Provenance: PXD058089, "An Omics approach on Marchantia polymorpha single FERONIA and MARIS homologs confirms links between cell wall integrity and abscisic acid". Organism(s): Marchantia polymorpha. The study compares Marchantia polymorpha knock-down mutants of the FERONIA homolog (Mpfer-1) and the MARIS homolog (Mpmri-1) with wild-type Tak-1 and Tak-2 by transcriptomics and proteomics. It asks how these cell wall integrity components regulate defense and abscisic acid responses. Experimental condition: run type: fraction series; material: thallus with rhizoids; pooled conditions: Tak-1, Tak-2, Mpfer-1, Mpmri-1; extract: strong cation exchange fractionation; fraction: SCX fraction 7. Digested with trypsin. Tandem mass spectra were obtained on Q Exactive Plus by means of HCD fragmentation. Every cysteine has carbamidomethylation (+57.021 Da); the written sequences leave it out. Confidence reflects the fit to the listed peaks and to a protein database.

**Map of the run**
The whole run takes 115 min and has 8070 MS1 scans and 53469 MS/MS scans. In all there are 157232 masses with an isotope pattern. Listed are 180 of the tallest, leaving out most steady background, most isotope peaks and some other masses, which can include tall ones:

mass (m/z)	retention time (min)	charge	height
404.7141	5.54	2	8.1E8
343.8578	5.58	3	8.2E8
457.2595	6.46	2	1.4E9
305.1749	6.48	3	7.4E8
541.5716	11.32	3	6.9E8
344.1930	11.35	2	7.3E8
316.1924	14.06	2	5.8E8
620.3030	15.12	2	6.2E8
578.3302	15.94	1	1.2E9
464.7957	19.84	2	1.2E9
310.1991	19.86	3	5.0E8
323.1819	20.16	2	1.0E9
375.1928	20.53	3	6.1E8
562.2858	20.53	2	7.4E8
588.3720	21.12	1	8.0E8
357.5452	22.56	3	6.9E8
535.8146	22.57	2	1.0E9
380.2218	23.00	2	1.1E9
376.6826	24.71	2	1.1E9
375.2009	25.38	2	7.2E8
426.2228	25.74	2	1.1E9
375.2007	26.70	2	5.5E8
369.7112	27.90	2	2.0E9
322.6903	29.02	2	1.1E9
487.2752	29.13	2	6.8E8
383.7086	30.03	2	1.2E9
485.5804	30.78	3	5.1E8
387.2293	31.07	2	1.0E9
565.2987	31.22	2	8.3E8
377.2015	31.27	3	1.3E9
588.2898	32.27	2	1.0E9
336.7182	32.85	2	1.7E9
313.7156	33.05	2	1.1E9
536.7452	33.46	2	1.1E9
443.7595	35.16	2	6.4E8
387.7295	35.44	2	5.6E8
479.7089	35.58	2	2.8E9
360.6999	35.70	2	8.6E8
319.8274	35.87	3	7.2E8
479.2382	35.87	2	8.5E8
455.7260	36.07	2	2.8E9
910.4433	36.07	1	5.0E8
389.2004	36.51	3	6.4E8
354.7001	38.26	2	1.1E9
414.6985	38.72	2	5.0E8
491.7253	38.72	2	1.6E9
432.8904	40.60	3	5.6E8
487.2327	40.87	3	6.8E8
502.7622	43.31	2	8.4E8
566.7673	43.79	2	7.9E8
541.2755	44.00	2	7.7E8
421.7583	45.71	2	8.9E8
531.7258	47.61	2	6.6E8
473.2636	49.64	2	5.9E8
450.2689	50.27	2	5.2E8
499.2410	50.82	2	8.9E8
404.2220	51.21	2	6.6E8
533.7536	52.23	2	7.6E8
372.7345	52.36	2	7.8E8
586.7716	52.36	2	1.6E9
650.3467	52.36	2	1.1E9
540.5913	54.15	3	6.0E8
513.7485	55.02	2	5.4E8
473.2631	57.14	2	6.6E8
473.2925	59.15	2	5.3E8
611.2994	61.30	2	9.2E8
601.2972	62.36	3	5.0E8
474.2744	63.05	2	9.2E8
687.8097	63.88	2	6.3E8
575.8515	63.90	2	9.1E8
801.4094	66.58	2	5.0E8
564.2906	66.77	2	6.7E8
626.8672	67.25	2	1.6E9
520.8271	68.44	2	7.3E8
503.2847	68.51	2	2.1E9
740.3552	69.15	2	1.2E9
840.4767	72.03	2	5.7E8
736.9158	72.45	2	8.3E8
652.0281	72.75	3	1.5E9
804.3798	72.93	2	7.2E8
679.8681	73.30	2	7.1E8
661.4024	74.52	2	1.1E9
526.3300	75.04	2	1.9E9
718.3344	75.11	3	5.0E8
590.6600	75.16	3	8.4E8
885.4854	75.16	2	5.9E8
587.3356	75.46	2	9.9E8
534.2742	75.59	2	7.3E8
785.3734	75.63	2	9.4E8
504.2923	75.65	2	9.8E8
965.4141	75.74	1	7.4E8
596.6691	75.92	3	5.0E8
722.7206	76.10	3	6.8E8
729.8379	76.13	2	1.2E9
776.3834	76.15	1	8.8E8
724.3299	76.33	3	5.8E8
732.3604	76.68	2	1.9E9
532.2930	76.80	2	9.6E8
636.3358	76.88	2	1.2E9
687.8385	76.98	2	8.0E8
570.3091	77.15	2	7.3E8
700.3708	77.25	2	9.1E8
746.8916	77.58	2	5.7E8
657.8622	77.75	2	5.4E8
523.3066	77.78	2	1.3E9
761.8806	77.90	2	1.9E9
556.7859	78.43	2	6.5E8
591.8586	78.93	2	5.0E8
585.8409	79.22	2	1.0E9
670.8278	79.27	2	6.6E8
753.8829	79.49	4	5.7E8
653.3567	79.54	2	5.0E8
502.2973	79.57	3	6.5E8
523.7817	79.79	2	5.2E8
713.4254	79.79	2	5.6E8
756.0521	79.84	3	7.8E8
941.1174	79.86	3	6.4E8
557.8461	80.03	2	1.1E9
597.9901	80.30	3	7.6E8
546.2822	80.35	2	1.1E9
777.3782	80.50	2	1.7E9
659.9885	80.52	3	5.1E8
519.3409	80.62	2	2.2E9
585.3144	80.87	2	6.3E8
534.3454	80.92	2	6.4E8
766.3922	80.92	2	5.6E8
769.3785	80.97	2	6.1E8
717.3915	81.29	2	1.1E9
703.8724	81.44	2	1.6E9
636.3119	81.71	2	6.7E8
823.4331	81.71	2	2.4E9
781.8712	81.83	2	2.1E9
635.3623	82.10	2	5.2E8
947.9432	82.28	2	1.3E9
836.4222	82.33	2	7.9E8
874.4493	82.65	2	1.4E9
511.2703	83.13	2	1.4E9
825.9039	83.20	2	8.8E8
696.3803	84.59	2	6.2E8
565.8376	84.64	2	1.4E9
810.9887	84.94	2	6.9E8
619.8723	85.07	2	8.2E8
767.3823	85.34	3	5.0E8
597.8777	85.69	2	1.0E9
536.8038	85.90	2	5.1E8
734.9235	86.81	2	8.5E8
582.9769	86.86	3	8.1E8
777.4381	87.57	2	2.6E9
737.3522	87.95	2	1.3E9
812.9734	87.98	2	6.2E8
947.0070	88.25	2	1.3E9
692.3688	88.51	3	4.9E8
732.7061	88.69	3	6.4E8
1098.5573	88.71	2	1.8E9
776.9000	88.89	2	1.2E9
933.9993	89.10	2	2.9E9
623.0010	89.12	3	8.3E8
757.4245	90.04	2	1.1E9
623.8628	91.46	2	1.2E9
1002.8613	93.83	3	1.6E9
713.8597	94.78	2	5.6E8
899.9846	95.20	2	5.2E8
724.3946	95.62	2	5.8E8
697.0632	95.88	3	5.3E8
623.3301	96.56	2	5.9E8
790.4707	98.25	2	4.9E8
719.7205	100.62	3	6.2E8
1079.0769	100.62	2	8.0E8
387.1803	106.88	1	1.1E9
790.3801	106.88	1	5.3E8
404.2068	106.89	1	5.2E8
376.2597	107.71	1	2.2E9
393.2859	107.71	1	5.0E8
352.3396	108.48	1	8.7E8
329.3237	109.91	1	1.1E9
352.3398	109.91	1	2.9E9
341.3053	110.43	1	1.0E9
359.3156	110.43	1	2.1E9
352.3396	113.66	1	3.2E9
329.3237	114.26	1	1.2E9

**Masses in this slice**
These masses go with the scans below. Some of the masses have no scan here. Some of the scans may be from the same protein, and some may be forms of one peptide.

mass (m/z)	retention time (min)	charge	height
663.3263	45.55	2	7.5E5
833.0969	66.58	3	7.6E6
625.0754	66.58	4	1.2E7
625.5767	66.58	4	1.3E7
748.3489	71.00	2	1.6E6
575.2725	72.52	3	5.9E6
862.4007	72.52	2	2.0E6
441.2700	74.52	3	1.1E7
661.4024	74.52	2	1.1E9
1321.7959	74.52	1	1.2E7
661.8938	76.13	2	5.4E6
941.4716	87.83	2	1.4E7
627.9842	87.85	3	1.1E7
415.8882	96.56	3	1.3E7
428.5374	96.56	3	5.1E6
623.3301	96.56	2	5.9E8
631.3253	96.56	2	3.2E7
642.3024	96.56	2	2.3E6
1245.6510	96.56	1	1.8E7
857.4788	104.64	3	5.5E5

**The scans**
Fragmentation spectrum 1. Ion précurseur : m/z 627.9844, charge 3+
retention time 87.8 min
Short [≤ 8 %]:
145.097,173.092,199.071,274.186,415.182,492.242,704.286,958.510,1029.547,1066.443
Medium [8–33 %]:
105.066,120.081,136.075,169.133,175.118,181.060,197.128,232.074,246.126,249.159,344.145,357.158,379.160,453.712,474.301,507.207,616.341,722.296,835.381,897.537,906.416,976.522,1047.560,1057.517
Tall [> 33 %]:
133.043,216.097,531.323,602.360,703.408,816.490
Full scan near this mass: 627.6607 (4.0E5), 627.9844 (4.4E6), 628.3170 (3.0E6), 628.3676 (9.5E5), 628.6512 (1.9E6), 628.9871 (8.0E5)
Peak labels: 175.118 [y1 +R]; 274.186 [y2 +V]; 474.301 [y4 +TV]; 531.323 [y5 +G]; 602.360 [y6 +A]; 703.408 [y7 +T]; 816.490 [y8 +L]; 976.522 [y9 +C]; 1047.560 [y10 +A]; 216.097 [b2 +SQ]; 379.160 [b3 +Y]; 492.242 [b4 +L]; 722.296 [b6 +DD]; 835.381 [b7 +I]; 906.416 [b8 +A]; 1066.443 [b9 +C]; 958.510 [y9-H2O]; 1029.547 [y10-H2O]; 199.071 [b2-NH3]; 704.286 [b6-H2O]; 145.097 [int. TA-CO]; 173.092 [int. TA]; 232.074 [int. AC]; 344.145 [int. LDD]; 415.182 [int. DDIA]; 507.207 [int. YLDD]; 133.043 [Imm-C(cam)]; 136.075 [Imm-Y]
Ranked matches:
1. SQYLDDIACLTAGTVVR | very high

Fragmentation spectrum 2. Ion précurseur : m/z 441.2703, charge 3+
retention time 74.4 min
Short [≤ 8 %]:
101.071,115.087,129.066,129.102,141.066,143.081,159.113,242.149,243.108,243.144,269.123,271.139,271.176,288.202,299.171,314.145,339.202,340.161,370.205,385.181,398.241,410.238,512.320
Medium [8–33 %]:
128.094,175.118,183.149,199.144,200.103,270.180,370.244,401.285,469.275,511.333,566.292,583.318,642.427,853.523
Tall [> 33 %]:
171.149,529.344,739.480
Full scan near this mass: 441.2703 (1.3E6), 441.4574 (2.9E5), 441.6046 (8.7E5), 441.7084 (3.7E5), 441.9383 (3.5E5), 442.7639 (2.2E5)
Peak labels: 175.118 [y1 +R]; 288.202 [y2 +I]; 401.285 [y3 +I]; 529.344 [y4 +Q]; 642.427 [y5 +I]; 739.480 [y6 +P]; 370.244 [y6^2+]; 853.523 [y7 +N]; 199.144 [b2 +VV]; 270.180 [b3 +A]; 398.241 [b5 +AG]; 469.275 [b6 +A]; 583.318 [b7 +N]; 271.176 [y2-NH3]; 511.333 [y4-H2O]; 512.320 [y4-NH3]; 566.292 [b7-NH3]; 171.149 [a2]; 115.087 [int. AA-CO]; 129.066 [int. AG]; 143.081 [int. AA]; 200.103 [int. AAG]; 242.149 [int. IQ]; 243.108 [int. GAN]; 271.139 [int. AAGA]; 299.171 [int. VAAG]; 314.145 [int. AGAN]; 339.202 [int. PIQ]; 340.161 [int. GANP]; 101.071 [Imm-Q]
Ranked matches:
1. VVAAGANPIQIIR | very high

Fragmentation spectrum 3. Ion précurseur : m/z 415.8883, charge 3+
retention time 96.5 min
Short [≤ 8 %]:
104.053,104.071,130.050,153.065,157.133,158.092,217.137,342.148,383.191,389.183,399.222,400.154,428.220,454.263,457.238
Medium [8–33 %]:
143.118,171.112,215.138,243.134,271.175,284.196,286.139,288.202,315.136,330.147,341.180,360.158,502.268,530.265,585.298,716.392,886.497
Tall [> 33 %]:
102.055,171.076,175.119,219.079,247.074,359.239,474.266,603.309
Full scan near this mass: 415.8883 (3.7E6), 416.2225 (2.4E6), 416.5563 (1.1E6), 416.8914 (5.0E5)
Peak labels: 175.119 [y1 +R]; 288.202 [y2 +I]; 359.239 [y3 +A]; 474.266 [y4 +D]; 603.309 [y5 +E]; 716.392 [y6 +L]; 886.497 [y8 +GI]; 247.074 [b2 +DM]; 360.158 [b3 +I]; 530.265 [b5 +GI]; 158.092 [y1-NH3]; 271.175 [y2-NH3]; 457.238 [y4-NH3]; 585.298 [y5-H2O]; 342.148 [b3-H2O]; 219.079 [a2]; 502.268 [a5]; 143.118 [int. IG-CO]; 171.112 [int. IG]; 215.138 [int. LE-CO]; 243.134 [int. LE]; 284.196 [int. IGI]; 102.055 [Imm-E]; 104.053 [Imm-M]
Ranked matches:
1. DMIGILEDAIR | very high

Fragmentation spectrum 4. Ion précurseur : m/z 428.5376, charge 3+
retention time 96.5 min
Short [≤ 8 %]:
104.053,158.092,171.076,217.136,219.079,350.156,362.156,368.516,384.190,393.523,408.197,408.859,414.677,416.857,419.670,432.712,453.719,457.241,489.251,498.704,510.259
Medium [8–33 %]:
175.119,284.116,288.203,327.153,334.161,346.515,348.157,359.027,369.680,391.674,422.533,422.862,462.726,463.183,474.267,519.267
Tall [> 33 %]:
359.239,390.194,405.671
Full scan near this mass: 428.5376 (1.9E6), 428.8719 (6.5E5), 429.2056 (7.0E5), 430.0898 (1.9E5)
Compared with scan 3, this peptide measures about 37.95 Da heavier. Shared peaks include that scan's y1, y2, y3 and y4.
Peak labels: 175.119 [y1 +R]; 288.203 [y2 +I]; 359.239 [y3 +A]; 474.267 [y4 +D]; 462.726 [y8^2+]; 519.267 [y9^2+ +I]; 346.515 [y9^3+]; 390.194 [y10^3+ +M]; 158.092 [y1-NH3]; 457.241 [y4-NH3]; 453.719 [y8-H2O^2+]; 510.259 [y9-H2O^2+]; 219.079 [a2]; 422.533 [parent-H2O^3+]; 422.862 [parent-NH3^3+]; 104.053 [Imm-M]
Ranked matches:
1. DMIGILEDAIR with a calcium ion in place of two protons (+37.947 Da) (unlocalised) | high

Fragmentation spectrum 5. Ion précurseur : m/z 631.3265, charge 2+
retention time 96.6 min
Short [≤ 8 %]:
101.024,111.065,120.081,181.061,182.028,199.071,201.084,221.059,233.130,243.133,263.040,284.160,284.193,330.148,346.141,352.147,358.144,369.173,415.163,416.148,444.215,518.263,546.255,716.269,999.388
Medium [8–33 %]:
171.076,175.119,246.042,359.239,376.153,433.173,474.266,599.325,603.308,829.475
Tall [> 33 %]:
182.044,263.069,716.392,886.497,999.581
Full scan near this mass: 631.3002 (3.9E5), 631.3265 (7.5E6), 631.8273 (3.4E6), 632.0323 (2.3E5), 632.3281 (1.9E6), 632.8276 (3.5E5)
Against scan 3, the neutral mass is about 16.00 Da heavier. The peaks in common include that scan's y1, y3, y4, y5, y6 and y8. Moved by the same mass: scan 3's b2 to 263.069, b3 to 376.153, b5 to 546.255.
Peak labels: 175.119 [y1 +R]; 359.239 [y3 +AI]; 474.266 [y4 +D]; 603.308 [y5 +E]; 716.392 [y6 +L]; 829.475 [y7 +I]; 886.497 [y8 +G]; 999.581 [y9 +I]; 263.069 [b2 +DM[Oxidation]]; 376.153 [b3 +I]; 433.173 [b4 +G]; 546.255 [b5 +I]; 199.071 [b2-CH4SO]; 358.144 [b3-H2O]; 369.173 [b4-CH4SO]; 415.163 [b4-H2O]; 518.263 [a5]; 599.325 [parent-CH4SO^2+]; 243.133 [int. LE]
Ranked matches:
1. DM[Oxidation]IGILEDAIR | very high

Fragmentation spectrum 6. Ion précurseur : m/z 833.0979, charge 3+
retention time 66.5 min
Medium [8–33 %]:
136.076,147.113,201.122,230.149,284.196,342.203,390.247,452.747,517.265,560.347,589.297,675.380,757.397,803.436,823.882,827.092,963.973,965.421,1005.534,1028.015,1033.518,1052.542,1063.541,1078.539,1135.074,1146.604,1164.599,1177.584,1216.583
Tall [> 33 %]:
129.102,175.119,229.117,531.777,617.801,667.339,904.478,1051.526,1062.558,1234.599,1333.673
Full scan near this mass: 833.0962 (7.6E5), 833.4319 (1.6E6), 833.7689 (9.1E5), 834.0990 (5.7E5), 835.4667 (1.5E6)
Peak labels: 175.119 [y1 +R]; 390.247 [y3 +SK]; 560.347 [y5 +AV]; 675.380 [y6 +D]; 803.436 [y7 +Q]; 904.478 [y8 +T]; 452.747 [y8^2+]; 1005.534 [y9 +T]; 1062.558 [y10 +G]; 531.777 [y10^2+]; 1177.584 [y11 +D]; 589.297 [y11^2+]; 1234.599 [y12 +G]; 617.801 [y12^2+]; 1333.673 [y13 +V]; 667.339 [y13^2+]; 963.973 [y18^2+]; 1028.015 [y19^2+ +K]; 1078.539 [y20^2+ +T]; 1135.074 [y21^2+ +L]; 229.117 [b2 +VE]; 342.203 [b3 +L]; 1051.526 [b9]; 1164.599 [b10 +I]; 1216.583 [y12-H2O]; 1033.518 [b9-H2O]; 517.265 [b9-H2O^2+]; 1146.604 [b10-H2O]; 201.122 [a2]; 827.092 [parent-H2O^3+]; 230.149 [int. TK]; 136.076 [Imm-Y]
Ranked matches:
1. VELTKDYTTIVGDGTTQDAVSKR | very high

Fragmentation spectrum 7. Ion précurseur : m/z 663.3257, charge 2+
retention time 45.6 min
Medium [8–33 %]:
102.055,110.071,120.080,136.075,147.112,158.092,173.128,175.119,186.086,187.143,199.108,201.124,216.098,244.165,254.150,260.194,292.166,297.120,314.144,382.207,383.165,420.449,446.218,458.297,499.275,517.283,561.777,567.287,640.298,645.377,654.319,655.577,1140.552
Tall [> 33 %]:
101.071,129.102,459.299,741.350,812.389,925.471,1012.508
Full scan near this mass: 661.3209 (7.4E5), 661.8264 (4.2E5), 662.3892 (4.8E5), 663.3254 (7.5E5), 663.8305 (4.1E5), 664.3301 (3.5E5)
Peak labels: 175.119 [y1 +R]; 567.287 [y5]; 654.319 [y6 +S]; 741.350 [y7 +S]; 812.389 [y8 +A]; 925.471 [y9 +L]; 1012.508 [y10 +S]; 1140.552 [y11 +Q]; 186.086 [b2 +NA]; 314.144 [b3 +Q]; 561.777 [y11-H2O^2+]; 297.120 [b3-NH3]; 383.165 [b4-H2O]; 158.092 [a2]; 173.128 [int. SL-CO]; 201.124 [int. SL]; 216.098 [int. QS]; 101.071 [Imm-Q]; 120.080 [Imm-F]
Ranked matches:
1. NAQSLASSSAFSR | very high

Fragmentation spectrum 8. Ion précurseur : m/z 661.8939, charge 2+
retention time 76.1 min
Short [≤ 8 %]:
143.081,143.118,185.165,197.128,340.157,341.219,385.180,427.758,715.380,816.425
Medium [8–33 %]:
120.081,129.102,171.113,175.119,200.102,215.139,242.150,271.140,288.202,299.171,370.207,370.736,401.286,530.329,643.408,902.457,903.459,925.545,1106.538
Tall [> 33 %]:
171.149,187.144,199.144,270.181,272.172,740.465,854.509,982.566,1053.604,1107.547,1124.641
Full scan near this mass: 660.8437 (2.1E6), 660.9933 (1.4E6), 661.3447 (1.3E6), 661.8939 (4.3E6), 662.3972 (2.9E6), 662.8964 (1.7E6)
Compared with scan 2, the neutral mass is about 0.98 Da heavier. The peaks in common include that scan's b2, b3, y1, y2 and y3. Moved by the same mass, divided by the ion's charge: scan 2's y4 to 530.329, y5 to 643.408, y6 to 740.465, y6^2+ to 370.736, y7 to 854.509.
Peak labels: 175.119 [y1 +R]; 288.202 [y2 +I]; 401.286 [y3 +I]; 530.329 [y4 +Q[Deamidated]]; 643.408 [y5 +I]; 740.465 [y6 +P]; 370.736 [y6^2+]; 854.509 [y7 +N]; 427.758 [y7^2+]; 925.545 [y8 +A]; 982.566 [y9 +G]; 1053.604 [y10 +A]; 1124.641 [y11 +A]; 199.144 [b2 +VV]; 270.181 [b3 +A]; 341.219 [b4 +A]; 171.149 [a2]; 143.081 [int. AA]; 143.118 [int. VA-CO]; 171.113 [int. VA]; 200.102 [int. AAG]; 242.150 [int. VAA]; 271.140 [int. AAGA]; 299.171 [int. VAAG]
Ranked matches:
1. VVAAGANPIQ[Deamidated]IIR | very high

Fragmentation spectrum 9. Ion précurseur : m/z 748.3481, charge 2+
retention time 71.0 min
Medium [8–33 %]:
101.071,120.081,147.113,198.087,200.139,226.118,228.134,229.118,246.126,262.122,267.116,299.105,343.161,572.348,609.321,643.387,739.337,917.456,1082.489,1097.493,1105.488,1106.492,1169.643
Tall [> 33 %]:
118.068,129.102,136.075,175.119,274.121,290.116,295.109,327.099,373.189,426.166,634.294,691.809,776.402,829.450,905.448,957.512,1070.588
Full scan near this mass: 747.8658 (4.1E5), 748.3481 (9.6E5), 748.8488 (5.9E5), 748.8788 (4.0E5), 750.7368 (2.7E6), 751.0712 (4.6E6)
Peak labels: 147.113 [y1 +K]; 1082.489 [y8]; 634.294 [y10^2+ +NA]; 691.809 [y11^2+ +D]; 229.118 [b2 +ID]; 343.161 [b3 +N]; 129.102 [y1-H2O]; 739.337 [parent-H2O^2+]; 101.071 [Imm-Q]; 136.075 [Imm-Y]
Ranked matches:
1. IDNAEQEYEKEK | moderate

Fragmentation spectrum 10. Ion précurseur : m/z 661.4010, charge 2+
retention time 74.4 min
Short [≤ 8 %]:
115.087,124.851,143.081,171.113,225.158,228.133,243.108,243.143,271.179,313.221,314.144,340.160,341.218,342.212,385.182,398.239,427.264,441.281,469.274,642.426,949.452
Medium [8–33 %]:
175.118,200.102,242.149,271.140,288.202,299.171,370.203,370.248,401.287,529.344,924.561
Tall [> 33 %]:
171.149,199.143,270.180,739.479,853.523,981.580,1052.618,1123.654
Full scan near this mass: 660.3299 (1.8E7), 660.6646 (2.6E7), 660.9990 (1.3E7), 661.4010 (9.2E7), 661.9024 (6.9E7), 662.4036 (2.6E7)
Same neutral mass as scan 2, in a different charge state and at about the same time. Recurring here: scan 2's y1, y2, y3, y4, y5, y6, y6^2+ and y7.
Peak labels: 175.118 [y1 +R]; 288.202 [y2 +I]; 401.287 [y3 +I]; 529.344 [y4 +Q]; 642.426 [y5 +I]; 739.479 [y6 +P]; 370.248 [y6^2+]; 853.523 [y7 +N]; 427.264 [y7^2+]; 924.561 [y8 +A]; 981.580 [y9 +G]; 1052.618 [y10 +A]; 1123.654 [y11 +A]; 199.143 [b2 +VV]; 270.180 [b3 +A]; 341.218 [b4 +A]; 398.239 [b5 +G]; 469.274 [b6 +A]; 271.179 [y2-NH3]; 171.149 [a2]; 313.221 [a4]; 441.281 [a6]; 115.087 [int. AA-CO]; 143.081 [int. AA]; 171.113 [int. VA]; 200.102 [int. AAG]; 242.149 [int. IQ]; 243.108 [int. GAN]; 271.140 [int. AAGA]; 299.171 [int. VAAG]; 314.144 [int. AGAN]; 340.160 [int. GANP]
Ranked matches:
1. VVAAGANPIQIIR | very high

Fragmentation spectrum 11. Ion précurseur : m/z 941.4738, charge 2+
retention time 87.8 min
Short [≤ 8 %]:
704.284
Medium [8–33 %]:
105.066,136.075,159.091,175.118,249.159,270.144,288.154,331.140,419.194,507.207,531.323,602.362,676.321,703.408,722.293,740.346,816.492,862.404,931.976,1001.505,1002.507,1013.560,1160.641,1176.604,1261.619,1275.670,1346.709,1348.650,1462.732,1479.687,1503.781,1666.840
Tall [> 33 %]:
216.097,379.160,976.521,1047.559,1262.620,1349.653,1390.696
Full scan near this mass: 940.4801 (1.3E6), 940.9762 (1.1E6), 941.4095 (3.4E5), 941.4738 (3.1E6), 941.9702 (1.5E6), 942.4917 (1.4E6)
The same neutral mass as scan 1, at another charge and at about the same time. Recurring here: that scan's b6, y1, y5, y6, y7, y8, y9 and y10.
Peak labels: 175.118 [y1 +R]; 531.323 [y5]; 602.362 [y6 +A]; 703.408 [y7 +T]; 816.492 [y8 +L]; 976.521 [y9 +C]; 1047.559 [y10 +A]; 1160.641 [y11 +I]; 1275.670 [y12 +D]; 1390.696 [y13 +D]; 1503.781 [y14 +L]; 1666.840 [y15 +Y]; 216.097 [b2 +SQ]; 379.160 [b3 +Y]; 722.293 [b6 +LDD]; 704.284 [b6-H2O]; 507.207 [int. YLDD]; 136.075 [Imm-Y]
Ranked matches:
1. SQYLDDIACLTAGTVVR | very high

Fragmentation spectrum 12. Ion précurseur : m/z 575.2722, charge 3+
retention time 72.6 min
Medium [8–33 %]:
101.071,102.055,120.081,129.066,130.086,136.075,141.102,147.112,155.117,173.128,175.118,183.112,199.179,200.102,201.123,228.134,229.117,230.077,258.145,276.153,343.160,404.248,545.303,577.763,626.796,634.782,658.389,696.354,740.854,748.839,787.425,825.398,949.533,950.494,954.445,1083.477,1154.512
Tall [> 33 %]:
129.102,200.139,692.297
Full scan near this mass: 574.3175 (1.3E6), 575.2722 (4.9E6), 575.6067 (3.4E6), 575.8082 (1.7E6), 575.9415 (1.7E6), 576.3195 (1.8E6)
Peak labels: 147.112 [y1 +K]; 276.153 [y2 +E]; 404.248 [y3 +K]; 696.354 [y5 +YE]; 825.398 [y6 +E]; 954.445 [y7 +Q[Deamidated]]; 1083.477 [y8 +E]; 1154.512 [y9 +A]; 577.763 [y9^2+]; 634.782 [y10^2+ +N]; 692.297 [y11^2+ +D]; 748.839 [y12^2+ +I]; 228.134 [b2 +NL]; 129.102 [y1-H2O]; 130.086 [y1-NH3]; 258.145 [y2-H2O]; 200.139 [a2]; 201.123 [int. ID-CO]; 229.117 [int. ID]; 230.077 [int. DN]; 343.160 [int. IDN]; 102.055 [Imm-E]; 136.075 [Imm-Y]
Ranked matches:
1. NLIDNAEQ[Deamidated]EYEKEK | very high

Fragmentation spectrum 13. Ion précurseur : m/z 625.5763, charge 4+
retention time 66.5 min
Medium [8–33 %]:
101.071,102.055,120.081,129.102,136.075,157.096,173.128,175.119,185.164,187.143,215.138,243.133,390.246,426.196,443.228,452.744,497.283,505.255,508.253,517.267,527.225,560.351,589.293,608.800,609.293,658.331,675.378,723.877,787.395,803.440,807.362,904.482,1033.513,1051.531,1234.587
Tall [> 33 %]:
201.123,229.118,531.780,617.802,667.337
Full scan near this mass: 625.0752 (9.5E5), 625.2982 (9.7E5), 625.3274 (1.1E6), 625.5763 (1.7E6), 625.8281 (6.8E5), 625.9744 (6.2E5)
Peak labels: 175.119 [y1 +R]; 390.246 [y3 +SK]; 560.351 [y5 +AV]; 675.378 [y6 +D]; 803.440 [y7 +Q]; 904.482 [y8 +T]; 452.744 [y8^2+]; 531.780 [y10^2+ +GT]; 589.293 [y11^2+ +D]; 617.802 [y12^2+ +G]; 667.337 [y13^2+ +V]; 723.877 [y14^2+ +I]; 229.118 [b2 +VE]; 1051.531 [b9]; 608.800 [y12-H2O^2+]; 609.293 [y12-NH3^2+]; 658.331 [y13-H2O^2+]; 1033.513 [b9-H2O]; 517.267 [b9-H2O^2+]; 201.123 [a2]; 129.102 [int. VG-CO]; 157.096 [int. VG]; 187.143 [int. LT-CO]; 215.138 [int. LT]; 243.133 [int. EL]; 101.071 [Imm-Q]; 102.055 [Imm-E]; 136.075 [Imm-Y]
Ranked matches:
1. VELTKDYTTIVGDGTTQDAVSKR picked at isotope +2 | very high

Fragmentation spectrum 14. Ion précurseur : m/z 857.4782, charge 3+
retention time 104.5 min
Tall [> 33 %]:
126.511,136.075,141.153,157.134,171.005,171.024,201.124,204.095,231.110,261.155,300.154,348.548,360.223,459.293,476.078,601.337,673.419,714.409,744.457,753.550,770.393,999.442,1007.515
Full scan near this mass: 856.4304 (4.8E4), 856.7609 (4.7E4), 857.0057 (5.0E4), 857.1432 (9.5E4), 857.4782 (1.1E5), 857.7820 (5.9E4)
Peak labels: 261.155 [y2 +NK]; 360.223 [y3 +V]; 459.293 [y4 +V]; 673.419 [y6 +TL]; 744.457 [y7 +A]; 601.337 [b6]; 714.409 [b7 +I]; 136.075 [Imm-Y]
Ranked matches:
1. GGYPLLIIAEDIEQEALATLVVNK picked at isotope +1 | high

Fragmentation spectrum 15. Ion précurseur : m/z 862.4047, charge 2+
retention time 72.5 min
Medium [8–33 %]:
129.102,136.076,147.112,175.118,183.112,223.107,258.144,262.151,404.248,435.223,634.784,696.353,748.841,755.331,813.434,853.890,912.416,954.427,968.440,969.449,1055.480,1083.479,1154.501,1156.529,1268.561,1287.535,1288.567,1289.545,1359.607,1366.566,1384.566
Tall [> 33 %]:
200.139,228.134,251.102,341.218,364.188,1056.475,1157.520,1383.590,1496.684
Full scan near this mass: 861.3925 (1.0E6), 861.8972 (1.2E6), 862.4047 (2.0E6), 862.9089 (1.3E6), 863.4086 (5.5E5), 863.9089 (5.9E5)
The same neutral mass as scan 12, in a different charge state and at about the same time. The peaks in common include scan 12's b2, y1, y3, y5, y7, y8, y10^2+ and y12^2+.
Peak labels: 147.112 [y1 +K]; 404.248 [y3 +KE]; 696.353 [y5 +YE]; 954.427 [y7 +Q[Deamidated]E]; 1083.479 [y8 +E]; 1268.561 [y10 +NA]; 634.784 [y10^2+]; 1383.590 [y11 +D]; 1496.684 [y12 +I]; 748.841 [y12^2+]; 228.134 [b2 +NL]; 341.218 [b3 +I]; 129.102 [y1-H2O]; 258.144 [y2-H2O]; 1366.566 [y11-NH3]; 200.139 [a2]; 853.890 [parent-NH3^2+]; 136.076 [Imm-Y]
Ranked matches:
1. NLIDNAEQ[Deamidated]EYEKEK | very high

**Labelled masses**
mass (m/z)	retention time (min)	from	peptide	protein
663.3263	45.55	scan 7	NAQSLASSSAFSR	RuBisCO large subunit-binding protein subunit beta, chloroplastic (A0A176VZV5)
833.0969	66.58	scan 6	VELTKDYTTIVGDGTTQDAVSKR	RuBisCO large subunit-binding protein subunit beta, chloroplastic (A0A176VZV5)
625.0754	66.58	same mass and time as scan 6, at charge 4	VELTKDYTTIVGDGTTQDAVSKR	RuBisCO large subunit-binding protein subunit beta, chloroplastic (A0A176VZV5)
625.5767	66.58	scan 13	VELTKDYTTIVGDGTTQDAVSKR picked at isotope +2	RuBisCO large subunit-binding protein subunit beta, chloroplastic (A0A176VZV5)
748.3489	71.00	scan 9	IDNAEQEYEKEK (uncertain)	RuBisCO large subunit-binding protein subunit beta, chloroplastic (A0A176VZV5), if the peptide is right
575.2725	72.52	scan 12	NLIDNAEQ[Deamidated]EYEKEK	RuBisCO large subunit-binding protein subunit beta, chloroplastic (A0A176VZV5)
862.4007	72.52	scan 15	NLIDNAEQ[Deamidated]EYEKEK	RuBisCO large subunit-binding protein subunit beta, chloroplastic (A0A176VZV5)
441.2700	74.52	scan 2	VVAAGANPIQIIR	RuBisCO large subunit-binding protein subunit beta, chloroplastic (A0A176VZV5)
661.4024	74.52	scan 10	VVAAGANPIQIIR	RuBisCO large subunit-binding protein subunit beta, chloroplastic (A0A176VZV5)
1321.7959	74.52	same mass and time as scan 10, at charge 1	VVAAGANPIQIIR	RuBisCO large subunit-binding protein subunit beta, chloroplastic (A0A176VZV5)
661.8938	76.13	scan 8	VVAAGANPIQ[Deamidated]IIR	RuBisCO large subunit-binding protein subunit beta, chloroplastic (A0A176VZV5)
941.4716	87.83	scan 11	SQYLDDIACLTAGTVVR	RuBisCO large subunit-binding protein subunit beta, chloroplastic (A0A176VZV5)
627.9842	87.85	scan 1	SQYLDDIACLTAGTVVR	RuBisCO large subunit-binding protein subunit beta, chloroplastic (A0A176VZV5)
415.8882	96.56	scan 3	DMIGILEDAIR	RuBisCO large subunit-binding protein subunit beta, chloroplastic (A0A176VZV5)
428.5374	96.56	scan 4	DMIGILEDAIR plus a calcium ion in place of two protons (+37.947 Da), site not determined	RuBisCO large subunit-binding protein subunit beta, chloroplastic (A0A176VZV5)
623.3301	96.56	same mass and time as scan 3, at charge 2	DMIGILEDAIR	RuBisCO large subunit-binding protein subunit beta, chloroplastic (A0A176VZV5)
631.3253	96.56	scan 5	DM[Oxidation]IGILEDAIR	RuBisCO large subunit-binding protein subunit beta, chloroplastic (A0A176VZV5)
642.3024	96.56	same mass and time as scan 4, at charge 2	DMIGILEDAIR plus a calcium ion in place of two protons (+37.947 Da), site not determined	RuBisCO large subunit-binding protein subunit beta, chloroplastic (A0A176VZV5)
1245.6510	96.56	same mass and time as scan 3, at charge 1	DMIGILEDAIR	RuBisCO large subunit-binding protein subunit beta, chloroplastic (A0A176VZV5)
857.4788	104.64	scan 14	GGYPLLIIAEDIEQEALATLVVNK picked at isotope +1	RuBisCO large subunit-binding protein subunit beta, chloroplastic (A0A176VZV5)

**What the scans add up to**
- Scans 1, 2, 3, 4, 5, 6, 7, 8, 10, 11, 12, 13, 14 and 15: 7 peptides of RuBisCO large subunit-binding protein subunit beta, chloroplastic (AXG93_3040s1370, A0A176VZV5). These scans cover residues 30-42, 174-186, 299-333, 353-369, 390-412 and 418-431 of its 613 residues. Scan 9 may belong here too.